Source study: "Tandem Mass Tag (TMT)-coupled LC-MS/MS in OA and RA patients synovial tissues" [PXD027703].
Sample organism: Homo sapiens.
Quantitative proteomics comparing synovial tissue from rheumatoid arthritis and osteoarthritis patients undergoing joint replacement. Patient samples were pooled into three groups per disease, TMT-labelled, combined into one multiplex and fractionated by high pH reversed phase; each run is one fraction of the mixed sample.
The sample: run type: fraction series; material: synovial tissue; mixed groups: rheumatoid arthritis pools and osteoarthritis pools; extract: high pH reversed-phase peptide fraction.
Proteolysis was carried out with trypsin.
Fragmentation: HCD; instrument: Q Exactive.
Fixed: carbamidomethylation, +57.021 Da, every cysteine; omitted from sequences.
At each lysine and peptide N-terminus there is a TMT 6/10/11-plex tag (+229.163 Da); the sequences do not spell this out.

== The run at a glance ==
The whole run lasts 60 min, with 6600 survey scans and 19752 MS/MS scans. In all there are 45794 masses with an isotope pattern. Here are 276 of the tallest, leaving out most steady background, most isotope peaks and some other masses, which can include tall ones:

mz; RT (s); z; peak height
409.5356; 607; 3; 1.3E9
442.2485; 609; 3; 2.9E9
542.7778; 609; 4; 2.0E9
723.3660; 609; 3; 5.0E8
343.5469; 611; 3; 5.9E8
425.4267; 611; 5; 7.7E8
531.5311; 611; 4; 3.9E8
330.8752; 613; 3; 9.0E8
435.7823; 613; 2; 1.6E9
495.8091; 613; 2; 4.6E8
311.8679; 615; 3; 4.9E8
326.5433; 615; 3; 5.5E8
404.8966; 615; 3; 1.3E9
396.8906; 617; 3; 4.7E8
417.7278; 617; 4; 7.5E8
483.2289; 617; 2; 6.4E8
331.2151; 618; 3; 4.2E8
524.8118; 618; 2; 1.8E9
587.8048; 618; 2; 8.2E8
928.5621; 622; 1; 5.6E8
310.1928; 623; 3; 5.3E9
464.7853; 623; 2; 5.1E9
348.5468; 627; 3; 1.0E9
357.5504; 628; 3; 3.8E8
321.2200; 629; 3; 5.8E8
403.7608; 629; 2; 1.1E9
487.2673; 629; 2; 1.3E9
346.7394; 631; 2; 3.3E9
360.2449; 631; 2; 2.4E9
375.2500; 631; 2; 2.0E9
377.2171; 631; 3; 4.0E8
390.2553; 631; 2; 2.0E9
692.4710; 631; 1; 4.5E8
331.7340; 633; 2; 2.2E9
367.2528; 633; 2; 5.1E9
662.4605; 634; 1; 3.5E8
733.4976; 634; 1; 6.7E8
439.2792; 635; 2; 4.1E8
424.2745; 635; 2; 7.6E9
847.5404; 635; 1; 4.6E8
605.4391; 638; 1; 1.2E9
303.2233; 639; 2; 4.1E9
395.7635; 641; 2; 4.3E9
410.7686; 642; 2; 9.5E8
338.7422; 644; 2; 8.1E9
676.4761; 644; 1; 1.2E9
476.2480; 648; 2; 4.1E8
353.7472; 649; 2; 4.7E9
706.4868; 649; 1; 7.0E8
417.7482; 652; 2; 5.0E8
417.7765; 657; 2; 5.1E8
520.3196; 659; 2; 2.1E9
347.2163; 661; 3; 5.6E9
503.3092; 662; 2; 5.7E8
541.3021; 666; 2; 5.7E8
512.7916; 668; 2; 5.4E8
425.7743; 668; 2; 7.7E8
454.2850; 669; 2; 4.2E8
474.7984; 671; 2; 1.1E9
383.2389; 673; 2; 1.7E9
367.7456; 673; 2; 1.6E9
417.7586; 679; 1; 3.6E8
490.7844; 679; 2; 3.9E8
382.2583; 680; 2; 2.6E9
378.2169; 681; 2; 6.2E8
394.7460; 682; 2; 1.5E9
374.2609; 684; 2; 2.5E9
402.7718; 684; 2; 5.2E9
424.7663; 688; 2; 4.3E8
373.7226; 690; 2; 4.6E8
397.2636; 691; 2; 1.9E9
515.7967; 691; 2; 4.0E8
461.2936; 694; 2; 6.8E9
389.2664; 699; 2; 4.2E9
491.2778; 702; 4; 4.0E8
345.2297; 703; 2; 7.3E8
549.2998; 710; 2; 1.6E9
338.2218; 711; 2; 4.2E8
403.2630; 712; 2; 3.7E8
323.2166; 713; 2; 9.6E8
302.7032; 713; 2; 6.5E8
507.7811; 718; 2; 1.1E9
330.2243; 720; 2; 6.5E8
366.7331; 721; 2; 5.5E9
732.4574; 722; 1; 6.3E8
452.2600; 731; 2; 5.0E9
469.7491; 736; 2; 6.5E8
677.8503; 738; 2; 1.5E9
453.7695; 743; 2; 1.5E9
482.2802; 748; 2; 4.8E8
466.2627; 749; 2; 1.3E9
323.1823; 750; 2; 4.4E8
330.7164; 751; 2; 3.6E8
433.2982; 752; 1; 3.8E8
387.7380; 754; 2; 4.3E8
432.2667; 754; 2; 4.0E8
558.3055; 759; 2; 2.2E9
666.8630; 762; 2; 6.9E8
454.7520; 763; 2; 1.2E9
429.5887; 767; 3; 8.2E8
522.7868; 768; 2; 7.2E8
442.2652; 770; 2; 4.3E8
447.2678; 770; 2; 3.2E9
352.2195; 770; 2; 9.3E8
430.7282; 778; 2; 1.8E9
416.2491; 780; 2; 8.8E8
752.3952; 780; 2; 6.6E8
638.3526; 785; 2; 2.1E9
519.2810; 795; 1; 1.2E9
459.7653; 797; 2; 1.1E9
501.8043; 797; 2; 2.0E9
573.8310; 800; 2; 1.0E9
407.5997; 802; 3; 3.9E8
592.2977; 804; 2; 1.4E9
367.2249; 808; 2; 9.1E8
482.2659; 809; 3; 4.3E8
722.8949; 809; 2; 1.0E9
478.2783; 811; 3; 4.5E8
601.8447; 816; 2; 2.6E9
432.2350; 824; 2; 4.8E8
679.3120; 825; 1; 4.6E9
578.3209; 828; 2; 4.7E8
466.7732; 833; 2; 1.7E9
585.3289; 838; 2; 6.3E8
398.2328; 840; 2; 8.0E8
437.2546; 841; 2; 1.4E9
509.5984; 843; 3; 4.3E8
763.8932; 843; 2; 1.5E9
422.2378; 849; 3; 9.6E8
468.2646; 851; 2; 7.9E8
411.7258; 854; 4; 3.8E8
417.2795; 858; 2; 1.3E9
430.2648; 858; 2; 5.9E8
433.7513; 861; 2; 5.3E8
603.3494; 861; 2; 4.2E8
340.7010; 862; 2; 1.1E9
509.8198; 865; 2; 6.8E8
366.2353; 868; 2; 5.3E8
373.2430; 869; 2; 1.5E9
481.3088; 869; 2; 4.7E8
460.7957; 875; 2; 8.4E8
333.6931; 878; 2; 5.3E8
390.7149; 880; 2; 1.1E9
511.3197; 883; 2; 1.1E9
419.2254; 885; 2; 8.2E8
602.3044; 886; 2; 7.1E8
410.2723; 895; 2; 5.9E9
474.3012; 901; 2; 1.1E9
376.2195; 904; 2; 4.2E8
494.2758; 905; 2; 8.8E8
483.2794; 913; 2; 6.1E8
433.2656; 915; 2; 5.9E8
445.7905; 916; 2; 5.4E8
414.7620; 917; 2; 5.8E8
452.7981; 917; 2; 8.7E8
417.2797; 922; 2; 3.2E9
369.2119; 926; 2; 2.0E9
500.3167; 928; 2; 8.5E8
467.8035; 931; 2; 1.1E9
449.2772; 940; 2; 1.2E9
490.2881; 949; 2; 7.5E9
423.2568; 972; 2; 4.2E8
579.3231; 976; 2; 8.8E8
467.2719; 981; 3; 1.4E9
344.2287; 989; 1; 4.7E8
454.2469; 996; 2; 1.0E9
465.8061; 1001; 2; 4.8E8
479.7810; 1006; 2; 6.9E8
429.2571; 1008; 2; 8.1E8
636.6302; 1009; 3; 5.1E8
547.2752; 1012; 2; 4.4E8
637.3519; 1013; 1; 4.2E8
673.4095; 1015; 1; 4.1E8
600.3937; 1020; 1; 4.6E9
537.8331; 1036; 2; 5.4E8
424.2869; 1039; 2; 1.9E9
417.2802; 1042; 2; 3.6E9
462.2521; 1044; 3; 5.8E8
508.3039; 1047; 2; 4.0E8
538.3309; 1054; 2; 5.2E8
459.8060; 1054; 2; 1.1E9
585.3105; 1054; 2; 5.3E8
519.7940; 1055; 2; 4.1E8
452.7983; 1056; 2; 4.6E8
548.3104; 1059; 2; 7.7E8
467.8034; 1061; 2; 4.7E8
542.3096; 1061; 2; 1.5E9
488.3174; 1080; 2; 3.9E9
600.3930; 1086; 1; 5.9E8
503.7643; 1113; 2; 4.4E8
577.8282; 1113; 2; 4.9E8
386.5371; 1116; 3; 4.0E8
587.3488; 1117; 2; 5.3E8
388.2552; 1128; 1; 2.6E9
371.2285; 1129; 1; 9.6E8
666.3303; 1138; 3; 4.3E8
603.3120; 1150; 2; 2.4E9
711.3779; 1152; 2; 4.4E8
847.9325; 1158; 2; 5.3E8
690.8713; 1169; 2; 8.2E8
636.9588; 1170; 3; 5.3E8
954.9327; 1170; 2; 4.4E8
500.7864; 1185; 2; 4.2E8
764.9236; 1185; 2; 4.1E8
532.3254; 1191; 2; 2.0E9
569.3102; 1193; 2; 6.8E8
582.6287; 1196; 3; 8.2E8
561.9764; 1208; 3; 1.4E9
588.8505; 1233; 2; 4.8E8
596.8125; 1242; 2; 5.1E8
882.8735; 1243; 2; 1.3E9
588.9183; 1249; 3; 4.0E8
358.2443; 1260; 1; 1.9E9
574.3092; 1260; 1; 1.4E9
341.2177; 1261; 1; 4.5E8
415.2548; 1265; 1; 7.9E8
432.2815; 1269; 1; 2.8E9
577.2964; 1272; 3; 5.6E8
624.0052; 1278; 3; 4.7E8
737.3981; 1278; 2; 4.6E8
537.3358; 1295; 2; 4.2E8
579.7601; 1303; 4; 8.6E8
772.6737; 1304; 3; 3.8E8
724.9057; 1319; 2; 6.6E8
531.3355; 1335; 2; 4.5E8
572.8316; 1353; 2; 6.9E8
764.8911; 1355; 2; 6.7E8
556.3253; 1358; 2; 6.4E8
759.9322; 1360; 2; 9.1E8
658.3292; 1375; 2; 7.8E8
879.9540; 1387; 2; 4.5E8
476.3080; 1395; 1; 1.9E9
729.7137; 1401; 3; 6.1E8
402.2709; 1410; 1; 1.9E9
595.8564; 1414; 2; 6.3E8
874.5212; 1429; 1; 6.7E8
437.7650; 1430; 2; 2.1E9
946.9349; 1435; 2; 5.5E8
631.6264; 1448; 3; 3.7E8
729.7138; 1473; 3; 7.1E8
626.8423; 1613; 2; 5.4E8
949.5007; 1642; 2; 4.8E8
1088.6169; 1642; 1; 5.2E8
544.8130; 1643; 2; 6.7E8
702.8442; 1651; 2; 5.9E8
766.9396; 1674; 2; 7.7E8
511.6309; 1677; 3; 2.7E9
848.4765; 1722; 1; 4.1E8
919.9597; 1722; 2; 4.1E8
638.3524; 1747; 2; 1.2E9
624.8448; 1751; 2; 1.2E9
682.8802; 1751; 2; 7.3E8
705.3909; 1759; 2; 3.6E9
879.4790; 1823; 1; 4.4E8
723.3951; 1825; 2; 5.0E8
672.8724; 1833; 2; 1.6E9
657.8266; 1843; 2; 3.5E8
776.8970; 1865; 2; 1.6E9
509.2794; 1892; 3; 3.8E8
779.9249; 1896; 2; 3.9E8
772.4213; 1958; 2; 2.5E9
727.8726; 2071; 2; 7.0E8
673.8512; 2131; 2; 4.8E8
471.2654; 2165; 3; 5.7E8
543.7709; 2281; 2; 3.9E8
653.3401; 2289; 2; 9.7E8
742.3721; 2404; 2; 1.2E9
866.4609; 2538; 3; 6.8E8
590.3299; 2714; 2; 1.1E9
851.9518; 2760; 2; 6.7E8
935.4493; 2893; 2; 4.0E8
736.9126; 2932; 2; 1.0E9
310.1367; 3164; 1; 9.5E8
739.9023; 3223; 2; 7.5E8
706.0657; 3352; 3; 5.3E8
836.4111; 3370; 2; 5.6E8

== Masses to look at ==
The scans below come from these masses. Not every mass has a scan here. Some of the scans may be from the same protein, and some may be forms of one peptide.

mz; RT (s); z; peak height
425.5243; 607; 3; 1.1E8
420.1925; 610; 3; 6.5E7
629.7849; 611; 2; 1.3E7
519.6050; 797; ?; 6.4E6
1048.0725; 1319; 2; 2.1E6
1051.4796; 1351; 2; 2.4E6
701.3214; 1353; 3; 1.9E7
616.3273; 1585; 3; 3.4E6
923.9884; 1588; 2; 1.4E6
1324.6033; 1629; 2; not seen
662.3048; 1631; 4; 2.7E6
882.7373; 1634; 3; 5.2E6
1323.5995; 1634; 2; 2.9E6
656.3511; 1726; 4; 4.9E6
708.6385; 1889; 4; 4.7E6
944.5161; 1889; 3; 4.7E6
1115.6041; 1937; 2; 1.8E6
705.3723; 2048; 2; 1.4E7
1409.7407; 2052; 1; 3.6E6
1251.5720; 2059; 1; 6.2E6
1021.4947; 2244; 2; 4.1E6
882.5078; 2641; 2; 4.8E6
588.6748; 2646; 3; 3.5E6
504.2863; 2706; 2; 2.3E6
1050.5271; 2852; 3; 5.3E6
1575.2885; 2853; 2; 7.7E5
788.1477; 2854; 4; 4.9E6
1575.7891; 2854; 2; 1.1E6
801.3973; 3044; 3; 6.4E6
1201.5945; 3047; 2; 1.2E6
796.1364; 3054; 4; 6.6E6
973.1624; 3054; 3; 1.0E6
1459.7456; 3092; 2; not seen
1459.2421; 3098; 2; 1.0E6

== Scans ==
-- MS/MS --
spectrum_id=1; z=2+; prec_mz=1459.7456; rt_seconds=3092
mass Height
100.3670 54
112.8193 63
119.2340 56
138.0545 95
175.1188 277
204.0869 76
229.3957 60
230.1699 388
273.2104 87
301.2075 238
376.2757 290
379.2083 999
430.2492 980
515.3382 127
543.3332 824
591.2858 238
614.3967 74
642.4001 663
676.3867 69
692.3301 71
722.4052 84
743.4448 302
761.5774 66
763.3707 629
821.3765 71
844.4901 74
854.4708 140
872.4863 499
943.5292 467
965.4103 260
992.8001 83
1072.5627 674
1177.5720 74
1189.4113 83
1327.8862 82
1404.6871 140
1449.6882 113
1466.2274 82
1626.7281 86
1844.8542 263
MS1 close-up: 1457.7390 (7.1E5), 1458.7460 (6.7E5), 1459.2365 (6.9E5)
Labelled peaks: [(175.1188, "y1"), (379.2083, "y3"), (591.2858, "y5"), (692.3301, "y6"), (763.3707, "y7"), (1177.5720, "y11"), (1404.6871, "y13"), (301.2075, "b1"), (430.2492, "b2"), (543.3332, "b3"), (642.4001, "b4"), (743.4448, "b5"), (872.4863, "b6"), (943.5292, "b7"), (1072.5627, "b8"), (854.4708, "b6-18"), (273.2104, "a1"), (515.3382, "a3"), (844.4901, "a6"), (230.1699, "whole tag")]
Match: AEIVTEAEPEVDNLLVSDATPDGFR as its M+2 isotope
Probability correct: 0.99
Close rivals: none in contention

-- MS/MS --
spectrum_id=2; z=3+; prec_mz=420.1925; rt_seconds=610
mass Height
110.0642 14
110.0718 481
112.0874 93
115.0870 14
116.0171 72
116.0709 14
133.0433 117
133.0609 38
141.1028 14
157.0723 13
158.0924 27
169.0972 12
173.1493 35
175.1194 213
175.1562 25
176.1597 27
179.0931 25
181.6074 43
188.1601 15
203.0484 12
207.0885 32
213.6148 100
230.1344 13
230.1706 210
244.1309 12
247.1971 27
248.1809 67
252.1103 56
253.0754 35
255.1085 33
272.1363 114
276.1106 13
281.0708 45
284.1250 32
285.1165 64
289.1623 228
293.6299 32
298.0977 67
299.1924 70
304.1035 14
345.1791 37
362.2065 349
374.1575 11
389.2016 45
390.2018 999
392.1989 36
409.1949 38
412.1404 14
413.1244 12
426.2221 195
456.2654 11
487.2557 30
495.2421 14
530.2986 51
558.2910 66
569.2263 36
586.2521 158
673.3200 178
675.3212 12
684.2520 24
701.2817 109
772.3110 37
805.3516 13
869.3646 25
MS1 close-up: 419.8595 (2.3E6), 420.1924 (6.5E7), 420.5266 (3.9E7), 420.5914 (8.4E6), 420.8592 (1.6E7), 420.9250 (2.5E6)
Labelled peaks: [(175.1194, "y1"), (289.1623, "y2"), (426.2221, "y3"), (213.6148, "y3^2+"), (586.2521, "y4"), (293.6299, "y4^2+"), (701.2817, "y5"), (772.3110, "y6"), (869.3646, "y7"), (390.2018, "b1"), (487.2557, "b2"), (558.2910, "b3"), (673.3200, "b4"), (158.0924, "y1-17"), (272.1363, "y2-17"), (409.1949, "y3-17"), (569.2263, "y4-17"), (285.1165, "y4-17^2+"), (684.2520, "y5-17"), (362.2065, "a1"), (530.2986, "a3"), (141.1028, "int. PA-28"), (169.0972, "int. PA"), (252.1103, "int. HN"), (284.1250, "int. PAD"), (298.0977, "int. CH"), (412.1404, "int. CHN"), (413.1244, "int. DCH"), (110.0718, "imm(H)"), (112.0874, "imm(R-17)"), (133.0433, "imm(C(cam))"), (230.1706, "whole tag")]
Match: CPADCHNR
Probability correct: 0.99
Close rivals: none in contention

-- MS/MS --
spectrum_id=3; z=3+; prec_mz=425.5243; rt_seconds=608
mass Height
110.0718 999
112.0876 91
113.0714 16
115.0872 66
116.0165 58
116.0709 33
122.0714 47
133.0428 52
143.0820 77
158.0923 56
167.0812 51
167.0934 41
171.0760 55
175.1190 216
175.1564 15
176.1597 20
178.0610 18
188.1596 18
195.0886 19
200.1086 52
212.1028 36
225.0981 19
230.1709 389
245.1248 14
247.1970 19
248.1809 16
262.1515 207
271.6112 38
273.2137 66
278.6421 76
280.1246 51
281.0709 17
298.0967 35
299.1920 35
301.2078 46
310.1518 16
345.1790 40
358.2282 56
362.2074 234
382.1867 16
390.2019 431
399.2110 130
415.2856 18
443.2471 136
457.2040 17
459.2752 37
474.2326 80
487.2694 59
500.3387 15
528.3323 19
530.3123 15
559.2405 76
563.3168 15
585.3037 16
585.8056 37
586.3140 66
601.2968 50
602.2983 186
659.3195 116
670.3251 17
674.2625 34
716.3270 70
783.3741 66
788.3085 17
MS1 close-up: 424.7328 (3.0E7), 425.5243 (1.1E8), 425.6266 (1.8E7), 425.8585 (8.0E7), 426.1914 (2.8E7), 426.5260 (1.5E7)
Labelled peaks: [(175.1190, "y1"), (262.1515, "y2"), (399.2110, "y3"), (200.1086, "y3^2+"), (559.2405, "y4"), (280.1246, "y4^2+"), (674.2625, "y5"), (788.3085, "y6"), (390.2019, "b1"), (601.2968, "b3"), (716.3270, "b4"), (158.0923, "y1-17"), (245.1248, "y2-17"), (382.1867, "y3-17"), (271.6112, "y4-17^2+"), (362.2074, "a1"), (212.1028, "int. PN"), (225.0981, "int. HS"), (298.0967, "int. CH"), (110.0718, "imm(H)"), (112.0876, "imm(R-17)"), (133.0428, "imm(C(cam))"), (230.1709, "whole tag")]
Match: CPNDCHSR
Probability correct: 0.99
Close rivals: none in contention

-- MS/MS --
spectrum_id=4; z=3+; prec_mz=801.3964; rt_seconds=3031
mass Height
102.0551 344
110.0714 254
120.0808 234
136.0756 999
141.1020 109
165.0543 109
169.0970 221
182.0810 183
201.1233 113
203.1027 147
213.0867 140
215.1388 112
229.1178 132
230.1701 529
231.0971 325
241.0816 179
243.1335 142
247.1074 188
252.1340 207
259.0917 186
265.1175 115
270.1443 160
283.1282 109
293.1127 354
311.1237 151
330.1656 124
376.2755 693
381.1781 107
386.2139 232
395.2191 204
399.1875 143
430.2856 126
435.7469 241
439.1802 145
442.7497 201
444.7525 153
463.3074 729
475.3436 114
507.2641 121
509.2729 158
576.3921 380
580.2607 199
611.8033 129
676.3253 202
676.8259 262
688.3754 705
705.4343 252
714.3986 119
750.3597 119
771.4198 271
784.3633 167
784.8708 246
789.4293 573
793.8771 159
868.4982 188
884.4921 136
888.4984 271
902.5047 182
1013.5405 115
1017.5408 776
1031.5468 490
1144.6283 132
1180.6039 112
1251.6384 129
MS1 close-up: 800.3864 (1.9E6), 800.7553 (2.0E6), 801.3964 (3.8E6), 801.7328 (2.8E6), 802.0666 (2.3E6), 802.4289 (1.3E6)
Labelled peaks: [(182.0810, "y1"), (311.1237, "y2"), (580.2607, "y5"), (430.2856, "b2"), (688.3754, "b5"), (789.4293, "b6"), (888.4984, "b7"), (1017.5408, "b8"), (1180.6039, "b9"), (1251.6384, "b10"), (293.1127, "y2-18"), (771.4198, "b6-18"), (252.1340, "int. PAT-18"), (270.1443, "int. PAT"), (330.1656, "int. TVE"), (399.1875, "int. EPAT"), (102.0551, "imm(E)"), (136.0756, "imm(Y)"), (230.1701, "whole tag")]
Match: TVSGNTVEYALTDLEPATEY
Probability correct: 0.99
Close rivals: none in contention

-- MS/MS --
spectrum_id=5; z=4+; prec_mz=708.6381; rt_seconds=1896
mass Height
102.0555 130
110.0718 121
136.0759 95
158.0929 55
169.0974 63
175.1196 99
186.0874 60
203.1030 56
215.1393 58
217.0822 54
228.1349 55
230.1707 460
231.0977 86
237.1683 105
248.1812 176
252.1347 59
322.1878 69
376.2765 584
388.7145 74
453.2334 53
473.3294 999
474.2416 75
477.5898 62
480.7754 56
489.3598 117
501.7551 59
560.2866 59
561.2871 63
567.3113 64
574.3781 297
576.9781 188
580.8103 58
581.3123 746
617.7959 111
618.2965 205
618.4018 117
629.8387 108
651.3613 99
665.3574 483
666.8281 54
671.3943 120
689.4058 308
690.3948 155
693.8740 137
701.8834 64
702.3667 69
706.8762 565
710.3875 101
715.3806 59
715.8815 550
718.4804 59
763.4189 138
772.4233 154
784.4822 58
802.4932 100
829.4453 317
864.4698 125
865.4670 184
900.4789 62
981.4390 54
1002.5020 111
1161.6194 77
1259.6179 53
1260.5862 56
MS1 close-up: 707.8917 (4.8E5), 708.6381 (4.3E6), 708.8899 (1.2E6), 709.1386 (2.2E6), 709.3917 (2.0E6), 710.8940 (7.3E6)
Labelled peaks: [(376.2765, "y1"), (473.3294, "y2"), (237.1683, "y2^2+"), (574.3781, "y3"), (689.4058, "y4"), (802.4932, "y5"), (474.2416, "b2"), (480.7754, "b4^2+"), (1161.6194, "b6"), (581.3123, "b6^2+"), (629.8387, "b7^2+"), (665.3574, "b8^2+"), (715.8815, "b9^2+"), (772.4233, "b10^2+"), (829.4453, "b11^2+"), (900.4789, "b13^2+"), (671.3943, "y4-18"), (784.4822, "y5-18"), (706.8762, "b9-18^2+"), (763.4189, "b10-18^2+"), (158.0929, "int. NA-28"), (169.0974, "int. PA"), (186.0874, "int. NA"), (203.1030, "int. TE-28"), (215.1393, "int. TI"), (217.0822, "int. ES"), (228.1349, "int. IN"), (231.0977, "int. TE"), (102.0555, "imm(E)"), (230.1707, "whole tag")]
Match: EDKESNPATINAATELDTPK
Probability correct: 0.99
Close rivals: none in contention

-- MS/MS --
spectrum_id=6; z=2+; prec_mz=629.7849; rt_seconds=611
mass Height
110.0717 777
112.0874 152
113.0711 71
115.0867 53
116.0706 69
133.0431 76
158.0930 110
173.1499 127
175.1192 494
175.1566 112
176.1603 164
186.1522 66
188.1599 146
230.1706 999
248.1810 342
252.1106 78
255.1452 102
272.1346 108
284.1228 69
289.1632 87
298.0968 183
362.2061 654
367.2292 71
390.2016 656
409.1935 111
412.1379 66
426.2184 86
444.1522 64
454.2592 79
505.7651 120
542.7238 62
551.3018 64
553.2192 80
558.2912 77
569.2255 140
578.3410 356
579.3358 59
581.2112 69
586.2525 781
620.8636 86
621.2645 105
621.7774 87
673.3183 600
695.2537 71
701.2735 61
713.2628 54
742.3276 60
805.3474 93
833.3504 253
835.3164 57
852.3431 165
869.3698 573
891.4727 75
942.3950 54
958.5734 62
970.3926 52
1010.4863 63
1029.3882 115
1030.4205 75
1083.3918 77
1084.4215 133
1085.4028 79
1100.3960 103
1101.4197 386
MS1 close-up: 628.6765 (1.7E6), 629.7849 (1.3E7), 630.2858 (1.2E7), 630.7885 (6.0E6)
The same neutral mass as scan 2, in a different charge state and at about the same time. Recurring here: that scan's b3, b4, y1, y2, y3, y4, y5 and y7.
Labelled peaks: [(175.1192, "y1"), (289.1632, "y2"), (426.2184, "y3"), (586.2525, "y4"), (701.2735, "y5"), (869.3698, "y7"), (390.2016, "b1"), (558.2912, "b3"), (673.3183, "b4"), (833.3504, "b5"), (542.7238, "b7^2+"), (158.0930, "y1-17"), (272.1346, "y2-17"), (409.1935, "y3-17"), (569.2255, "y4-17"), (852.3431, "y7-17"), (362.2061, "a1"), (252.1106, "int. HN"), (284.1228, "int. PAD"), (298.0968, "int. CH"), (412.1379, "int. CHN"), (444.1522, "int. PADC"), (581.2112, "int. PADCH"), (695.2537, "int. PADCHN"), (110.0717, "imm(H)"), (112.0874, "imm(R-17)"), (133.0431, "imm(C(cam))"), (230.1706, "whole tag")]
Match: CPADCHNR
Probability correct: 0.99
Close rivals: none in contention

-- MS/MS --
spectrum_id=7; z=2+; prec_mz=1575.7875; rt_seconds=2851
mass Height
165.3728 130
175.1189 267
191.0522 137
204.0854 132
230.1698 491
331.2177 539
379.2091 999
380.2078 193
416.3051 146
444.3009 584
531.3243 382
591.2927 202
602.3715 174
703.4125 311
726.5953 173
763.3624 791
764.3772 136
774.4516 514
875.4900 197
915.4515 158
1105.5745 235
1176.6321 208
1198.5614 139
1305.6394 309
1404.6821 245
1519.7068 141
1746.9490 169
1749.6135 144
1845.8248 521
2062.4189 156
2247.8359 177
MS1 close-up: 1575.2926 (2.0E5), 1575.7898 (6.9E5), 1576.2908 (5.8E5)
Labelled peaks: [(175.1189, "y1"), (379.2091, "y3"), (591.2927, "y5"), (763.3624, "y7"), (331.2177, "b1"), (444.3009, "b2"), (531.3243, "b3"), (602.3715, "b4"), (703.4125, "b5"), (774.4516, "b6"), (875.4900, "b7"), (1105.5745, "b9"), (1176.6321, "b10"), (416.3051, "a2"), (230.1698, "whole tag")]
Match: TISATATTEAEPEVDNLLVSDATPDGFR as its M+1 isotope
Probability correct: 0.70
Close rivals: TISATATTEAEPEVDN[+0.9840]LLVSDATPDGFR - 0.20
Deamidation and a 13C precursor both add about 1 Da.

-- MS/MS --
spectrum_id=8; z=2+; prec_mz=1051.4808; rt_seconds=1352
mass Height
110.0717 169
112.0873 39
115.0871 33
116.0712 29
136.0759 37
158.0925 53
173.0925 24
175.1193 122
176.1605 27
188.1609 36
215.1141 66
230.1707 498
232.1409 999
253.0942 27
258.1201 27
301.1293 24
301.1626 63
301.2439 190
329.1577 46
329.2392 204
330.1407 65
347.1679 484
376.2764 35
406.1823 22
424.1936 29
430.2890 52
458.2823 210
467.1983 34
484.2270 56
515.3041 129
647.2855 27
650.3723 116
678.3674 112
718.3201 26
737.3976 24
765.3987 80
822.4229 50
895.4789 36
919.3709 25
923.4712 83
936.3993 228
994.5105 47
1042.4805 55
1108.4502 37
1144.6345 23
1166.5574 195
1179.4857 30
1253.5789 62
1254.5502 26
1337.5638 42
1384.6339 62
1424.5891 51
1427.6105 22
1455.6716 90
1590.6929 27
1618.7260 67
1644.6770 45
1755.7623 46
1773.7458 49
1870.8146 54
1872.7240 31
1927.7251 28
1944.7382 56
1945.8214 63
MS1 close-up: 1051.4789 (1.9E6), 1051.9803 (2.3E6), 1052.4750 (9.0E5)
Labelled peaks: [(175.1193, "y1"), (232.1409, "y2"), (347.1679, "y3"), (484.2270, "y4"), (647.2855, "y5"), (718.3201, "y6"), (936.3993, "y8"), (1108.4502, "y10"), (1179.4857, "y11"), (1337.5638, "y13"), (1424.5891, "y14"), (1644.6770, "y16"), (329.2392, "b1"), (458.2823, "b2"), (515.3041, "b3"), (678.3674, "b4"), (765.3987, "b5"), (822.4229, "b6"), (923.4712, "b7"), (994.5105, "b8"), (1166.5574, "b10"), (1253.5789, "b11"), (1384.6339, "b12"), (1455.6716, "b13"), (1618.7260, "b14"), (1870.8146, "b16"), (158.0925, "y1-17"), (215.1141, "y2-17"), (329.1577, "y3-18"), (330.1407, "y3-17"), (467.1983, "y4-17"), (919.3709, "y8-17"), (301.2439, "a1"), (430.2890, "a2"), (650.3723, "a4"), (895.4789, "a7"), (1042.4805, "prec-18^2+"), (173.0925, "int. TA"), (253.0942, "int. HN[+0.9840]"), (301.1293, "int. YH"), (110.0717, "imm(H)"), (112.0873, "imm(R-17)"), (136.0759, "imm(Y)"), (230.1707, "whole tag")]
Match: VEGYSGTAGDSMAYHN[+0.9840]GR
Probability correct: 0.99
Close rivals: none in contention

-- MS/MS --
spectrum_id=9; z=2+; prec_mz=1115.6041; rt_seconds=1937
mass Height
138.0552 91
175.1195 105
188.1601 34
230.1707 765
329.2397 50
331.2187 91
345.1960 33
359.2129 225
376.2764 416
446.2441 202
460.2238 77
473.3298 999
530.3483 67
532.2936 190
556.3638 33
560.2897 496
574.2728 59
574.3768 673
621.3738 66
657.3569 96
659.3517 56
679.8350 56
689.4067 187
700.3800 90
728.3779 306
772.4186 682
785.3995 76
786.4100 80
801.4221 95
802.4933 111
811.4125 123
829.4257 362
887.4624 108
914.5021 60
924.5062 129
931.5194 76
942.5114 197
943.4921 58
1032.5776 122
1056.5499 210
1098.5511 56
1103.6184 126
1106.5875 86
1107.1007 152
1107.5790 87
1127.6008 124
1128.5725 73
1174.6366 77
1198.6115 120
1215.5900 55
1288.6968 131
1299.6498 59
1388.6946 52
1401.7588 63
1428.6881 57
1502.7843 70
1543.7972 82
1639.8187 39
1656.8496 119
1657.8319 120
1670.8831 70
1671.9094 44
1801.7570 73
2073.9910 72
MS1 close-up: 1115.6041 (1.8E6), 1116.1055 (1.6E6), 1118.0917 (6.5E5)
Compared with scan 5, this peptide measures about 601.33 Da lighter. The peaks in common include scan 5's y1, y2, y3, y4 and y5. Moved by the same mass: scan 5's b6 to 560.2897 (b3 here).
Labelled peaks: [(376.2764, "y1"), (473.3298, "y2"), (574.3768, "y3"), (689.4067, "y4"), (802.4933, "y5"), (931.5194, "y6"), (1032.5776, "y7"), (1103.6184, "y8"), (1174.6366, "y9"), (1288.6968, "y10"), (1401.7588, "y11"), (359.2129, "b1"), (446.2441, "b2"), (560.2897, "b3"), (728.3779, "b5"), (829.4257, "b6"), (942.5114, "b7"), (1056.5499, "b8"), (1127.6008, "b9"), (1198.6115, "b10"), (1656.8496, "b14"), (556.3638, "y3-18"), (914.5021, "y6-17"), (811.4125, "b6-18"), (924.5062, "b7-18"), (1639.8187, "b14-17"), (331.2187, "a1"), (532.2936, "a3"), (700.3800, "a5"), (1106.5875, "prec-18^2+"), (1107.1007, "prec-17^2+"), (230.1707, "whole tag")]
Match: ESNPATINAATELDTPK
Probability correct: 0.99
Close rivals: none in contention

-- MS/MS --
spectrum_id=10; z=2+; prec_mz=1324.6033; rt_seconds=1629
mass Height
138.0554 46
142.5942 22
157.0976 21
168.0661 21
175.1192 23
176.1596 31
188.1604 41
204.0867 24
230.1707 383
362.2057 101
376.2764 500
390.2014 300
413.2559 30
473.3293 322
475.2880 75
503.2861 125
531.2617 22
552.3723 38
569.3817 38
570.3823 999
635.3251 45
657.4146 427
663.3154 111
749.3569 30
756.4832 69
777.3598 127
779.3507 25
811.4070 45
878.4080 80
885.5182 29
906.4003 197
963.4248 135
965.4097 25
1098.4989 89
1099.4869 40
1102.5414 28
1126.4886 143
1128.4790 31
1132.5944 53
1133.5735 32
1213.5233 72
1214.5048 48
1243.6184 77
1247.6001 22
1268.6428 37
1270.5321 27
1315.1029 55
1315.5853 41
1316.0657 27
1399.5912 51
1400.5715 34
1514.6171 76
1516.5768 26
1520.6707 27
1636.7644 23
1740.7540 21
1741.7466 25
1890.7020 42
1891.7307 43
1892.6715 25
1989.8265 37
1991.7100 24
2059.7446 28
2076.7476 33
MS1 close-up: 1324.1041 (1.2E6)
Labelled peaks: [(376.2764, "y1"), (473.3293, "y2"), (570.3823, "y3"), (657.4146, "y4"), (756.4832, "y5"), (885.5182, "y6"), (1132.5944, "y8"), (390.2014, "b1"), (503.2861, "b2"), (663.3154, "b3"), (777.3598, "b4"), (906.4003, "b5"), (963.4248, "b6"), (1126.4886, "b7"), (1213.5233, "b8"), (1270.5321, "b9"), (1399.5912, "b10"), (1514.6171, "b11"), (1890.7020, "b14"), (552.3723, "y3-18"), (362.2057, "a1"), (475.2880, "a2"), (635.3251, "a3"), (878.4080, "a5"), (1098.4989, "a7"), (230.1707, "whole tag")]
Match: CICNEGYSGEDCSEVSPPK as its M+2 isotope
Probability correct: 0.99
Close rivals: none in contention

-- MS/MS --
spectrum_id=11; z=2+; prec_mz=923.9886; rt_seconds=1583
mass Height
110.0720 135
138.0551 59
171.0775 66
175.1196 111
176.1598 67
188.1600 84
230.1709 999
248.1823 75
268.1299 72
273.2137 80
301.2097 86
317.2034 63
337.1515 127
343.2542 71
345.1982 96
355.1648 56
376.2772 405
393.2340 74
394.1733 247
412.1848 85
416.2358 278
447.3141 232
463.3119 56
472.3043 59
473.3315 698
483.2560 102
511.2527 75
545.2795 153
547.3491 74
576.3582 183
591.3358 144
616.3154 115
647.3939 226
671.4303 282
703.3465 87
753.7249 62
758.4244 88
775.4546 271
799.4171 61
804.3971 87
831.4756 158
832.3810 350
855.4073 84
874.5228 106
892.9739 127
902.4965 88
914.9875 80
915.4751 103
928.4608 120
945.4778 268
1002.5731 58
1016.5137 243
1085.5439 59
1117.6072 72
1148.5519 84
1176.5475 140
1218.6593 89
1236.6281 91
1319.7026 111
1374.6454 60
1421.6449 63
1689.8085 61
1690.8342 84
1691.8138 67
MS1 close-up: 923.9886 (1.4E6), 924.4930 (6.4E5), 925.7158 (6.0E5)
Labelled peaks: [(376.2772, "y1"), (473.3315, "y2"), (671.4303, "y4"), (902.4965, "y6"), (301.2097, "b1"), (416.2358, "b2"), (545.2795, "b3"), (616.3154, "b4"), (703.3465, "b5"), (945.4778, "b7"), (1016.5137, "b8"), (1176.5475, "b9"), (1374.6454, "b11"), (273.2137, "a1"), (1148.5519, "a9"), (914.9875, "prec-18^2+"), (915.4751, "prec-17^2+"), (230.1709, "whole tag")]
Match: ADEASELACPTPK
Probability correct: 0.99
Close rivals: none in contention

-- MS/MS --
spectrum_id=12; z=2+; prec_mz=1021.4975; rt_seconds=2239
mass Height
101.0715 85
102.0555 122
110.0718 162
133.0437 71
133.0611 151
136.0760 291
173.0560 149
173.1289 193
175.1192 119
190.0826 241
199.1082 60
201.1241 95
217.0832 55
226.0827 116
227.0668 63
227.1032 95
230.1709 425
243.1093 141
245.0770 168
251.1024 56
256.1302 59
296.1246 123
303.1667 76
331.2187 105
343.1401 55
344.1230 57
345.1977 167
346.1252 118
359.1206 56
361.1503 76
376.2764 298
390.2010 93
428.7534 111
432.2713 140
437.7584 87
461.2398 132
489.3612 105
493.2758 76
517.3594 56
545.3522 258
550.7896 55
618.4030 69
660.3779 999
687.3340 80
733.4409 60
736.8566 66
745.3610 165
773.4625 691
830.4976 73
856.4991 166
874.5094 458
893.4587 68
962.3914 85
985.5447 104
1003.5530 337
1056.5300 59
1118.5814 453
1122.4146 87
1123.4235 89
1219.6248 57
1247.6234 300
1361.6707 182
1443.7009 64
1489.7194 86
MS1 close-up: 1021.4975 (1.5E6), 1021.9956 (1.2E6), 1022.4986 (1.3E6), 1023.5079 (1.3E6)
Labelled peaks: [(133.0611, "y1"), (190.0826, "y2"), (303.1667, "y3"), (390.2010, "y4"), (331.2187, "b1"), (432.2713, "b2"), (545.3522, "b3"), (660.3779, "b4"), (773.4625, "b5"), (874.5094, "b6"), (1003.5530, "b7"), (1118.5814, "b8"), (1247.6234, "b9"), (1361.6707, "b10"), (1489.7194, "b11"), (173.0560, "y2-17"), (856.4991, "b6-18"), (985.5447, "b7-18"), (517.3594, "a3"), (1219.6248, "a9"), (173.1289, "int. SI-28"), (201.1241, "int. SI"), (217.0832, "int. ED-28"), (227.0668, "int. ED-18"), (243.1093, "int. NQ"), (245.0770, "int. ED"), (251.1024, "int. YS"), (346.1252, "int. TED"), (359.1206, "int. DEN"), (101.0715, "imm(Q)"), (102.0555, "imm(E)"), (136.0760, "imm(Y)"), (230.1709, "whole tag")]
Match: TTIDLTEDENQYSIGN
Probability correct: 0.99
Close rivals: none in contention

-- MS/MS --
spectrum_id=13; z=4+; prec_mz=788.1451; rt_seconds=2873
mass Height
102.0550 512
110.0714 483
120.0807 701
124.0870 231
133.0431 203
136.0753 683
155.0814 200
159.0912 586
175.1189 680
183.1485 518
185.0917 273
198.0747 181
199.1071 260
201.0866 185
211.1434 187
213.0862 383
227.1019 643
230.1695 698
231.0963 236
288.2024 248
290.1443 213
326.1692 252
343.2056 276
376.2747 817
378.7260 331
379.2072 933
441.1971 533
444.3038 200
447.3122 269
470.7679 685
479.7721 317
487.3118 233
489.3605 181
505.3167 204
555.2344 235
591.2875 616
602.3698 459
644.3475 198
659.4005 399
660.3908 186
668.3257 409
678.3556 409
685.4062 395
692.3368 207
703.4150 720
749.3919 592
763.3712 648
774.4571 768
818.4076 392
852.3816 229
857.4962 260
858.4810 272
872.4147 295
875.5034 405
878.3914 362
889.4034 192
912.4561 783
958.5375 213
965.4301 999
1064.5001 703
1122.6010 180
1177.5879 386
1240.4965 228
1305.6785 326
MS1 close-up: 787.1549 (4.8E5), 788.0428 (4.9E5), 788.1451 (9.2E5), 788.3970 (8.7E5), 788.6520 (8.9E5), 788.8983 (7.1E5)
Labelled peaks: [(175.1189, "y1"), (379.2072, "y3"), (591.2875, "y5"), (692.3368, "y6"), (763.3712, "y7"), (878.3914, "y8"), (965.4301, "y9"), (1064.5001, "y10"), (1177.5879, "y11"), (444.3038, "b2"), (602.3698, "b4"), (703.4150, "b5"), (774.4571, "b6"), (875.5034, "b7"), (1305.6785, "b11"), (685.4062, "b5-18"), (857.4962, "b7-18"), (958.5375, "b8-18"), (326.1692, "int. PEV"), (441.1971, "int. PEVD"), (668.3257, "int. PEVDNL"), (102.0550, "imm(E)"), (120.0807, "imm(F)"), (230.1695, "whole tag")]
Match: TISATATTEAEPEVDNLLVSDATPDGFR
Probability correct: 0.90
Close rivals: none in contention

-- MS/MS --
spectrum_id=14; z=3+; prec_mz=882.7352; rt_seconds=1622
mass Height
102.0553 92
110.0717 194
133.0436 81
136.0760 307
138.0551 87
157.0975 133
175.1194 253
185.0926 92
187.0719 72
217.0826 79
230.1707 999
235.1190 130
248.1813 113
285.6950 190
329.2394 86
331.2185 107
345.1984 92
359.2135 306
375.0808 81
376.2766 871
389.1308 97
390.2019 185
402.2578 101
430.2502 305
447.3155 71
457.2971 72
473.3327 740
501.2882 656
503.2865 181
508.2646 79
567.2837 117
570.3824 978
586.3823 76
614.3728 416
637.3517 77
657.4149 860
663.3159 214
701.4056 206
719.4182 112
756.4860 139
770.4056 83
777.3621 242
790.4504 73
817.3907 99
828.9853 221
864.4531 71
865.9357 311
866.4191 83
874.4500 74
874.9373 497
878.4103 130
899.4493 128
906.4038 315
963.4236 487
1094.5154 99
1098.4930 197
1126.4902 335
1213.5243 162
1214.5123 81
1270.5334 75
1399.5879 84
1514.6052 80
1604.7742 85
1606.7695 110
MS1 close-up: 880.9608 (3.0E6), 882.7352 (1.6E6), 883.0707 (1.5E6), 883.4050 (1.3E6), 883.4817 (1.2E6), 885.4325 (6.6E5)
Labelled peaks: [(376.2766, "y1"), (473.3327, "y2"), (570.3824, "y3"), (285.6950, "y3^2+"), (657.4149, "y4"), (756.4860, "y5"), (390.2019, "b1"), (503.2865, "b2"), (663.3159, "b3"), (777.3621, "b4"), (906.4038, "b5"), (963.4236, "b6"), (1126.4902, "b7"), (1213.5243, "b8"), (1270.5334, "b9"), (1399.5879, "b10"), (1514.6052, "b11"), (878.4103, "a5"), (1098.4930, "a7"), (157.0975, "int. SP-28"), (185.0926, "int. SP"), (187.0719, "int. EG"), (217.0826, "int. SE"), (389.1308, "int. SGED"), (102.0553, "imm(E)"), (133.0436, "imm(C(cam))"), (136.0760, "imm(Y)"), (230.1707, "whole tag")]
Match: CICNEGYSGEDCSEVSPPK
Probability correct: 0.99
Close rivals: none in contention

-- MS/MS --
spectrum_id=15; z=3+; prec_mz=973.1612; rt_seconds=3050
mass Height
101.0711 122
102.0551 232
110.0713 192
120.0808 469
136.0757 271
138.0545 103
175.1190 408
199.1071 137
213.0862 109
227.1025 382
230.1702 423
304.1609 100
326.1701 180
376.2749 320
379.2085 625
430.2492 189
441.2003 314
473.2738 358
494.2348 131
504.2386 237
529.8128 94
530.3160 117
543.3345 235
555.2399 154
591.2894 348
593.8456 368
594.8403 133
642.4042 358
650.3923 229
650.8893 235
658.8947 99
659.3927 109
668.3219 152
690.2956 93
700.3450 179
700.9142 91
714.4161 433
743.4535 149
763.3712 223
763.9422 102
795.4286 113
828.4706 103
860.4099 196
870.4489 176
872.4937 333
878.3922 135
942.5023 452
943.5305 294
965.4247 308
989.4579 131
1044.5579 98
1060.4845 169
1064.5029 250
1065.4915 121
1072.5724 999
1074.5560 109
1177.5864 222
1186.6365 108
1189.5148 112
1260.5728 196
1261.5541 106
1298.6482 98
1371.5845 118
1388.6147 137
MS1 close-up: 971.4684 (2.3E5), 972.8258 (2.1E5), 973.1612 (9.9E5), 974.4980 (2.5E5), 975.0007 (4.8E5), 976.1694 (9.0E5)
Labelled peaks: [(175.1190, "y1"), (379.2085, "y3"), (494.2348, "y4"), (591.2894, "y5"), (763.3712, "y7"), (878.3922, "y8"), (965.4247, "y9"), (1064.5029, "y10"), (1177.5864, "y11"), (430.2492, "b2"), (543.3345, "b3"), (642.4042, "b4"), (743.4535, "b5"), (872.4937, "b6"), (943.5305, "b7"), (1072.5724, "b8"), (199.1071, "int. TP"), (213.0862, "int. PD"), (227.1025, "int. EP"), (326.1701, "int. PEV"), (441.2003, "int. PEVD"), (555.2399, "int. PEVDN"), (668.3219, "int. PEVDNL"), (102.0551, "imm(E)"), (120.0808, "imm(F)"), (230.1702, "whole tag")]
Match: AEIVTEAEPEVDNLLVSDATPDGFR as its M+1 isotope
Probability correct: 0.98
Close rivals: none in contention

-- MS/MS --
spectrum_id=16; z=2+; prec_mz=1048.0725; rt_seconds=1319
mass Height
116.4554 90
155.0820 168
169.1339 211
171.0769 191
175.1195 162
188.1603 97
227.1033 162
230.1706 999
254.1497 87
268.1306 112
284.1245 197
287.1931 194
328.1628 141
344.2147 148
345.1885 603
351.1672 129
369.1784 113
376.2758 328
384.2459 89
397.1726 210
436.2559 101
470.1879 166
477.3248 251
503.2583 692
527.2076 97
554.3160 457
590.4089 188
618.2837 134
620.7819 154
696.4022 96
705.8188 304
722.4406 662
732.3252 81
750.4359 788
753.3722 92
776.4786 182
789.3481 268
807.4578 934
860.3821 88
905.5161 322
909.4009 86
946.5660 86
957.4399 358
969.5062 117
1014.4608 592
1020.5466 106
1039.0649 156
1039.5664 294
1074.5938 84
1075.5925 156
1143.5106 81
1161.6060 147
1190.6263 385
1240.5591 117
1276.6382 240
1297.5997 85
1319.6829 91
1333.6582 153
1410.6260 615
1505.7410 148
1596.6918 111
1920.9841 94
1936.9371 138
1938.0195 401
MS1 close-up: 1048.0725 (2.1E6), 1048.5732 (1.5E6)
Labelled peaks: [(376.2758, "y1"), (477.3248, "y2"), (590.4089, "y3"), (776.4786, "y5"), (905.5161, "y6"), (1020.5466, "y7"), (344.2147, "b1"), (946.5660, "b4"), (1075.5925, "b5"), (1190.6263, "b6"), (1319.6829, "b7"), (1505.7410, "b9"), (753.3722, "b9^2+"), (1039.0649, "prec-18^2+"), (1039.5664, "prec-17^2+"), (230.1706, "whole tag")]
Match: NMNKEDEGEITK
Probability correct: 0.99
Close rivals: none in contention

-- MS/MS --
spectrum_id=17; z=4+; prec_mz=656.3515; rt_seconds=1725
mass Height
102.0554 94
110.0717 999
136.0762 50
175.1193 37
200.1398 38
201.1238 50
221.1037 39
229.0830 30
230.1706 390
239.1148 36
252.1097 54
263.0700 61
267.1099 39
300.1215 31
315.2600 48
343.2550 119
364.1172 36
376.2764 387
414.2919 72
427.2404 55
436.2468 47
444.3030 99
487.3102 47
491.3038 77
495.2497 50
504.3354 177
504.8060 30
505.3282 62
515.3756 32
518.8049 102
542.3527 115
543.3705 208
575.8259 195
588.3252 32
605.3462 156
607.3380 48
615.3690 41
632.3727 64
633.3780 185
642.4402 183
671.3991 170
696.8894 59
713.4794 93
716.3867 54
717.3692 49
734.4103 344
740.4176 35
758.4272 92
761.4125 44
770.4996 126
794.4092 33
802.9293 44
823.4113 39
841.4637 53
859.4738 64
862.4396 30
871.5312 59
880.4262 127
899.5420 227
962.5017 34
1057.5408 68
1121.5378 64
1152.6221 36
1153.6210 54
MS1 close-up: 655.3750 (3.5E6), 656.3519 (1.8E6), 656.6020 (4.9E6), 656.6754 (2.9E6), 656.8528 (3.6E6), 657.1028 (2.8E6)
Labelled peaks: [(376.2764, "y1"), (504.3354, "y2"), (633.3780, "y3"), (436.2468, "y5^2+"), (343.2550, "b1"), (444.3030, "b2"), (543.3705, "b3"), (642.4402, "b4"), (713.4794, "b5"), (770.4996, "b6"), (899.5420, "b7"), (518.8049, "b8^2+"), (575.8259, "b9^2+"), (632.3727, "b10^2+"), (696.8894, "b11^2+"), (761.4125, "b12^2+"), (487.3102, "y2-17"), (615.3690, "y3-18"), (427.2404, "y5-18^2+"), (802.9293, "b13-18^2+"), (315.2600, "a1"), (515.3756, "a3"), (201.1238, "int. TV"), (221.1037, "int. HT-18"), (239.1148, "int. HT"), (252.1097, "int. HN"), (267.1099, "int. EH"), (102.0554, "imm(E)"), (110.0717, "imm(H)"), (230.1706, "whole tag")]
Match: ITVVAGEHNIEETEHTEQK
Probability correct: 0.99
Close rivals: none in contention
Probable co-eluting peptide: LAQESTM[+15.9949]DIENDK, charge 3, m/z 656.67; its peaks: b2 414.2919, y2 491.3038, b3 542.3527, y3 605.3462, b4 671.3991, b5 758.4272, b6 859.4738, y6 962.5017, b8 1121.5378

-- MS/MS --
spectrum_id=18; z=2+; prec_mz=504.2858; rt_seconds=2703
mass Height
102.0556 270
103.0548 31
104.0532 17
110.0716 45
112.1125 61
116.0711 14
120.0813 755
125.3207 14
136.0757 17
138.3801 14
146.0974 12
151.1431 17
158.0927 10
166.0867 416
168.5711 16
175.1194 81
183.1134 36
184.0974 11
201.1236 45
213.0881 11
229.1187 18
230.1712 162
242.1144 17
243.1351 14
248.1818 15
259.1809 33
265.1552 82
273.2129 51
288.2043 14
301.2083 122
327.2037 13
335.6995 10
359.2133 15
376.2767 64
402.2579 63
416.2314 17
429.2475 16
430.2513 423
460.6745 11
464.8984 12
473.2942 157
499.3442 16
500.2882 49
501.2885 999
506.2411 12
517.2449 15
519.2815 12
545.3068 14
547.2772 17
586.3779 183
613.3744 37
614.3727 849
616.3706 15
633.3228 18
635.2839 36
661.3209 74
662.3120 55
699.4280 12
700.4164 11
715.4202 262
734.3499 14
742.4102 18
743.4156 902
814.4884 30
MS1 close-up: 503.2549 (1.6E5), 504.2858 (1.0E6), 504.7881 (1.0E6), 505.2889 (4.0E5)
Labelled peaks: [(166.0867, "y1"), (265.1552, "y2"), (301.2083, "b1"), (430.2513, "b2"), (501.2885, "b3"), (614.3727, "b4"), (743.4156, "b5"), (273.2129, "a1"), (402.2579, "a2"), (473.2942, "a3"), (586.3779, "a4"), (715.4202, "a5"), (201.1236, "int. EV-28"), (229.1187, "int. EV"), (243.1351, "int. LE"), (102.0556, "imm(E)"), (120.0813, "imm(F)"), (230.1712, "whole tag")]
Match: AEALEVF
Probability correct: 0.95
Close rivals: none in contention

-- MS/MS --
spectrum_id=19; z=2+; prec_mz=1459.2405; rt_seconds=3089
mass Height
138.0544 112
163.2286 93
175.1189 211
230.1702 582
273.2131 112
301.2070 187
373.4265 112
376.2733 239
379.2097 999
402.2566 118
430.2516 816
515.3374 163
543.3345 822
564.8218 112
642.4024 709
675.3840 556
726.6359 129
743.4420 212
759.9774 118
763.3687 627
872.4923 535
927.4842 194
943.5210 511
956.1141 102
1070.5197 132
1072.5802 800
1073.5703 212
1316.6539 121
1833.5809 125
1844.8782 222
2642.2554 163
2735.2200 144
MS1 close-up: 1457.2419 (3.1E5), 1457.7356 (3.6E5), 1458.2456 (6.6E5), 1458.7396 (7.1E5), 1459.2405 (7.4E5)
Labelled peaks: [(175.1189, "y1"), (379.2097, "y3"), (763.3687, "y7"), (1844.8782, "y17"), (301.2070, "b1"), (430.2516, "b2"), (543.3345, "b3"), (642.4024, "b4"), (743.4420, "b5"), (872.4923, "b6"), (943.5210, "b7"), (1072.5802, "b8"), (273.2131, "a1"), (402.2566, "a2"), (515.3374, "a3"), (230.1702, "whole tag")]
Match: AEIVTEAEPEVDNLLVSDATPDGFR as its M+1 isotope
Probability correct: 0.90
Close rivals: none in contention

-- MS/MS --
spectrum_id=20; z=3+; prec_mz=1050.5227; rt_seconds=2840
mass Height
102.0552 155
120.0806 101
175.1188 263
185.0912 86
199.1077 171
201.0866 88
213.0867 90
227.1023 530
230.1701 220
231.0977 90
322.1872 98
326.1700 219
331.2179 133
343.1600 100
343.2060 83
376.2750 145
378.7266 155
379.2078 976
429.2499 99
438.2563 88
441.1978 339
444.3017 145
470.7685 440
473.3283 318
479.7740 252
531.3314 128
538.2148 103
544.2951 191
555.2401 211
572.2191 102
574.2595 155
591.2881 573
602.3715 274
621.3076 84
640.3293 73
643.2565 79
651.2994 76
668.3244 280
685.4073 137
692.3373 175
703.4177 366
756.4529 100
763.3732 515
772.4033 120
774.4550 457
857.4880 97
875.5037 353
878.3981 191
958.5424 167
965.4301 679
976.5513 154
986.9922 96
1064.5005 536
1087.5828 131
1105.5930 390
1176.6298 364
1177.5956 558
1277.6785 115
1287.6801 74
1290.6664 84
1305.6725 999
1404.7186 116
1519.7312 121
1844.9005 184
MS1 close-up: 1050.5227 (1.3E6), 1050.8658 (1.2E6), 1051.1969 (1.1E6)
The same neutral mass as scan 13, at another charge. Shared peaks include that scan's y1, y3, y5, y6, y7, y8, y9 and y10.
Labelled peaks: [(175.1188, "y1"), (322.1872, "y2"), (379.2078, "y3"), (591.2881, "y5"), (692.3373, "y6"), (763.3732, "y7"), (878.3981, "y8"), (965.4301, "y9"), (1064.5005, "y10"), (1290.6664, "y12"), (1404.7186, "y13"), (1519.7312, "y14"), (1844.9005, "y17"), (331.2179, "b1"), (444.3017, "b2"), (531.3314, "b3"), (602.3715, "b4"), (703.4177, "b5"), (774.4550, "b6"), (875.5037, "b7"), (976.5513, "b8"), (1105.5930, "b9"), (1176.6298, "b10"), (1305.6725, "b11"), (574.2595, "y5-17"), (685.4073, "b5-18"), (857.4880, "b7-18"), (958.5424, "b8-18"), (1087.5828, "b9-18"), (1277.6785, "a11"), (185.0912, "int. PD-28"), (199.1077, "int. TP"), (201.0866, "int. EA"), (213.0867, "int. PD"), (227.1023, "int. EP"), (231.0977, "int. TE"), (326.1700, "int. PEV"), (343.1600, "int. DNL"), (441.1978, "int. PEVD"), (555.2401, "int. PEVDN"), (668.3244, "int. PEVDNL"), (102.0552, "imm(E)"), (120.0806, "imm(F)"), (230.1701, "whole tag")]
Match: TISATATTEAEPEVDNLLVSDATPDGFR
Probability correct: 0.90
Close rivals: none in contention

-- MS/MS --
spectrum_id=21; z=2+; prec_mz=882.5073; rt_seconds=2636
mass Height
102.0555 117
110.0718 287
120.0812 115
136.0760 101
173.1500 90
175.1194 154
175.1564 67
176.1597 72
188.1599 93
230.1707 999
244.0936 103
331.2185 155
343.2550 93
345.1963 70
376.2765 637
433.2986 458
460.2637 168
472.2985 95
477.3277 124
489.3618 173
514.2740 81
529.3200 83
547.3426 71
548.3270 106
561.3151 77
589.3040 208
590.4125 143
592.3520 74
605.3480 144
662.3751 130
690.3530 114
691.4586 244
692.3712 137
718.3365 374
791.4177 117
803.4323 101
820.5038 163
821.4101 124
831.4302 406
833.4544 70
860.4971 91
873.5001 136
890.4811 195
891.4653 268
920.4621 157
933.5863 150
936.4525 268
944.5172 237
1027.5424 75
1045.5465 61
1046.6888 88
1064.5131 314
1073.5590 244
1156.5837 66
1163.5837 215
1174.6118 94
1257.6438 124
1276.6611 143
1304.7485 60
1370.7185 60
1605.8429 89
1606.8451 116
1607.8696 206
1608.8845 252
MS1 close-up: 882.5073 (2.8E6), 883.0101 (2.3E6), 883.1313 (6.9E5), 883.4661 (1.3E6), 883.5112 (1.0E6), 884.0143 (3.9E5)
Labelled peaks: [(376.2765, "y1"), (489.3618, "y2"), (590.4125, "y3"), (691.4586, "y4"), (820.5038, "y5"), (933.5863, "y6"), (1304.7485, "y9"), (331.2185, "b1"), (460.2637, "b2"), (589.3040, "b3"), (831.4302, "b5"), (944.5172, "b6"), (1073.5590, "b7"), (1174.6118, "b8"), (1156.5837, "b8-18"), (1257.6438, "b9-18"), (1370.7185, "b10-18"), (561.3151, "a3"), (803.4323, "a5"), (873.5001, "prec-18^2+"), (102.0555, "imm(E)"), (230.1707, "whole tag")]
Match: TEEELLETTLK
Probability correct: 0.99
Close rivals: none in contention

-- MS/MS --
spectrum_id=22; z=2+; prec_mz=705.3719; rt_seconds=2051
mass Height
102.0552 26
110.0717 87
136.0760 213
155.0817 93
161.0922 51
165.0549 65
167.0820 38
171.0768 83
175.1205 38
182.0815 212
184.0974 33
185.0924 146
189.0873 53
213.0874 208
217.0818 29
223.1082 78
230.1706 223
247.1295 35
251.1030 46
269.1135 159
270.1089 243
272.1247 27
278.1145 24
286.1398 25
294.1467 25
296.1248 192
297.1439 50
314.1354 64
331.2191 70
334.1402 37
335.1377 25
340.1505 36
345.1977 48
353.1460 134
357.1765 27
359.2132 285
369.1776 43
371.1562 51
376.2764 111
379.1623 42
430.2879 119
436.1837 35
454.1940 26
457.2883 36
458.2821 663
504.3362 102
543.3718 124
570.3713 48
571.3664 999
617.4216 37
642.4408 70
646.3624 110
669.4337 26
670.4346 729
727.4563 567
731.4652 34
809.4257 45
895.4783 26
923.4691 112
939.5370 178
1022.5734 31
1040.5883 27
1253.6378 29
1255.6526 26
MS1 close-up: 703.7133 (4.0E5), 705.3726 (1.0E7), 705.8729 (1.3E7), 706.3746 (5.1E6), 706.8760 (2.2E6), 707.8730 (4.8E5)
Labelled peaks: [(182.0815, "y1"), (269.1135, "y2"), (359.2132, "b1"), (458.2821, "b2"), (571.3664, "b3"), (670.4346, "b4"), (727.4563, "b5"), (939.5370, "b7"), (1040.5883, "b8"), (251.1030, "y2-18"), (1022.5734, "b8-18"), (331.2191, "a1"), (430.2879, "a2"), (543.3718, "a3"), (642.4408, "a4"), (155.0817, "int. GP"), (161.0922, "int. TS-28"), (171.0768, "int. TS-18"), (185.0924, "int. PD-28"), (189.0873, "int. TS"), (213.0874, "int. PD"), (217.0818, "int. DT"), (270.1089, "int. GPD"), (296.1248, "int. PDT-18"), (314.1354, "int. PDT"), (369.1776, "int. VGPD"), (371.1562, "int. GPDT"), (102.0552, "imm(E)"), (136.0760, "imm(Y)"), (230.1706, "whole tag")]
Match: EVIVGPDTTSY
Probability correct: 0.99
Close rivals: none in contention

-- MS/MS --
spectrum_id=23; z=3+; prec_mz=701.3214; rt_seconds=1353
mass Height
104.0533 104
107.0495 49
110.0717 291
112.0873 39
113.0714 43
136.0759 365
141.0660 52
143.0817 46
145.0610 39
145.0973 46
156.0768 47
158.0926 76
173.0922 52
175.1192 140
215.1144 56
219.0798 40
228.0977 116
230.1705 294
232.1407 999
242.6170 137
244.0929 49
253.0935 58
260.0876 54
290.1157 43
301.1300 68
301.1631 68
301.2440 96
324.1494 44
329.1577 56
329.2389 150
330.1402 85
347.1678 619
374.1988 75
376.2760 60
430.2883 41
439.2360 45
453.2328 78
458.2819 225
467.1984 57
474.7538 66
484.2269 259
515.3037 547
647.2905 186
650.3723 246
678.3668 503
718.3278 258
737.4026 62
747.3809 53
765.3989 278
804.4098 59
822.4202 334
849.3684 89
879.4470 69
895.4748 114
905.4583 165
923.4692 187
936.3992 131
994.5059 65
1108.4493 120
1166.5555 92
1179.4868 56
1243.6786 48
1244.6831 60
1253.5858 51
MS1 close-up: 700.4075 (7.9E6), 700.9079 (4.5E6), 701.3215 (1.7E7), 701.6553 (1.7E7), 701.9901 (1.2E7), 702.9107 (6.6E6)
Same neutral mass as scan 8, at another charge and at about the same time. The peaks in common include that scan's y2, y3, y4, y5, y6, y8, y10 and y11.
Labelled peaks: [(175.1192, "y1"), (232.1407, "y2"), (347.1678, "y3"), (484.2269, "y4"), (242.6170, "y4^2+"), (647.2905, "y5"), (324.1494, "y5^2+"), (718.3278, "y6"), (849.3684, "y7"), (936.3992, "y8"), (1108.4493, "y10"), (1179.4868, "y11"), (329.2389, "b1"), (458.2819, "b2"), (515.3037, "b3"), (678.3668, "b4"), (765.3989, "b5"), (822.4202, "b6"), (923.4692, "b7"), (994.5059, "b8"), (1166.5555, "b10"), (1253.5858, "b11"), (158.0926, "y1-17"), (215.1144, "y2-17"), (329.1577, "y3-18"), (330.1402, "y3-17"), (467.1984, "y4-17"), (804.4098, "b6-18"), (905.4583, "b7-18"), (301.2440, "a1"), (430.2883, "a2"), (650.3723, "a4"), (737.4026, "a5"), (895.4748, "a7"), (145.0610, "int. SG"), (145.0973, "int. TA-28"), (173.0922, "int. TA"), (219.0798, "int. SM"), (244.0929, "int. AGD"), (253.0935, "int. HN[+0.9840]"), (260.0876, "int. GDS"), (290.1157, "int. SMA"), (301.1300, "int. YH"), (104.0533, "imm(M)"), (110.0717, "imm(H)"), (112.0873, "imm(R-17)"), (136.0759, "imm(Y)"), (230.1705, "whole tag")]
Match: VEGYSGTAGDSMAYHN[+0.9840]GR
Probability correct: 0.99
Close rivals: none in contention

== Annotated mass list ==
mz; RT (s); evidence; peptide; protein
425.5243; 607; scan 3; CPNDCHSR; TNC
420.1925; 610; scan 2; CPADCHNR; TNC
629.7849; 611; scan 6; CPADCHNR; TNC
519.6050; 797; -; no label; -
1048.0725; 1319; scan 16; NMNKEDEGEITK; TNC
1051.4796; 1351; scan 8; VEGYSGTAGDSMAYHN[+0.9840]GR; TNC
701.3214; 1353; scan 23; VEGYSGTAGDSMAYHN[+0.9840]GR; TNC
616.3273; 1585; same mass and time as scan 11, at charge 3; ADEASELACPTPK; FASN
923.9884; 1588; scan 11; ADEASELACPTPK; FASN
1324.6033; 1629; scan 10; CICNEGYSGEDCSEVSPPK as its M+2 isotope; TNC
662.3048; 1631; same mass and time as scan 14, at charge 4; CICNEGYSGEDCSEVSPPK; TNC
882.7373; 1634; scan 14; CICNEGYSGEDCSEVSPPK; TNC
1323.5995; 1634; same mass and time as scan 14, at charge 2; CICNEGYSGEDCSEVSPPK; TNC
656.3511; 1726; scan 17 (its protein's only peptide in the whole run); ITVVAGEHNIEETEHTEQK; F9 (rests on one peptide)
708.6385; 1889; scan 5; EDKESNPATINAATELDTPK; TNC
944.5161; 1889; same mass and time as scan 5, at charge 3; EDKESNPATINAATELDTPK; TNC
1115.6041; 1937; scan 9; ESNPATINAATELDTPK; TNC
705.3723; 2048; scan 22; EVIVGPDTTSY; TNC
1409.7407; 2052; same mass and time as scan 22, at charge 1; EVIVGPDTTSY; TNC
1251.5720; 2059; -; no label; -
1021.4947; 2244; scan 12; TTIDLTEDENQYSIGN; TNC
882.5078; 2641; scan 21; TEEELLETTLK; CES1
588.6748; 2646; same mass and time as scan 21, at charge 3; TEEELLETTLK; CES1
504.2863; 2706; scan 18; AEALEVF; TNC
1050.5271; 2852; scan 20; TISATATTEAEPEVDNLLVSDATPDGFR; a variant or close relative of TNC
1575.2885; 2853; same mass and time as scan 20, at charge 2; TISATATTEAEPEVDNLLVSDATPDGFR; a variant or close relative of TNC
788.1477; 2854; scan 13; TISATATTEAEPEVDNLLVSDATPDGFR; a variant or close relative of TNC
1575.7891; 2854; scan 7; TISATATTEAEPEVDNLLVSDATPDGFR as its M+1 isotope (uncertain); a variant or close relative of TNC
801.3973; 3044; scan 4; TVSGNTVEYALTDLEPATEY; TNC
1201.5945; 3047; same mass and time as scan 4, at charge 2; TVSGNTVEYALTDLEPATEY; TNC
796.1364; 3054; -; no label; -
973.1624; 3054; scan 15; AEIVTEAEPEVDNLLVSDATPDGFR as its M+1 isotope; TNC
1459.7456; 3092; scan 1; AEIVTEAEPEVDNLLVSDATPDGFR as its M+2 isotope; TNC
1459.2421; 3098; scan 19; AEIVTEAEPEVDNLLVSDATPDGFR as its M+1 isotope; TNC

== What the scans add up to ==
- Scans 1, 2, 3, 4, 5, 6, 7, 8, 9, 10, 12, 13, 14, 15, 16, 18, 19, 20, 22 and 23: 13 peptides of Tenascin (TNC, P24821) or of its close relatives.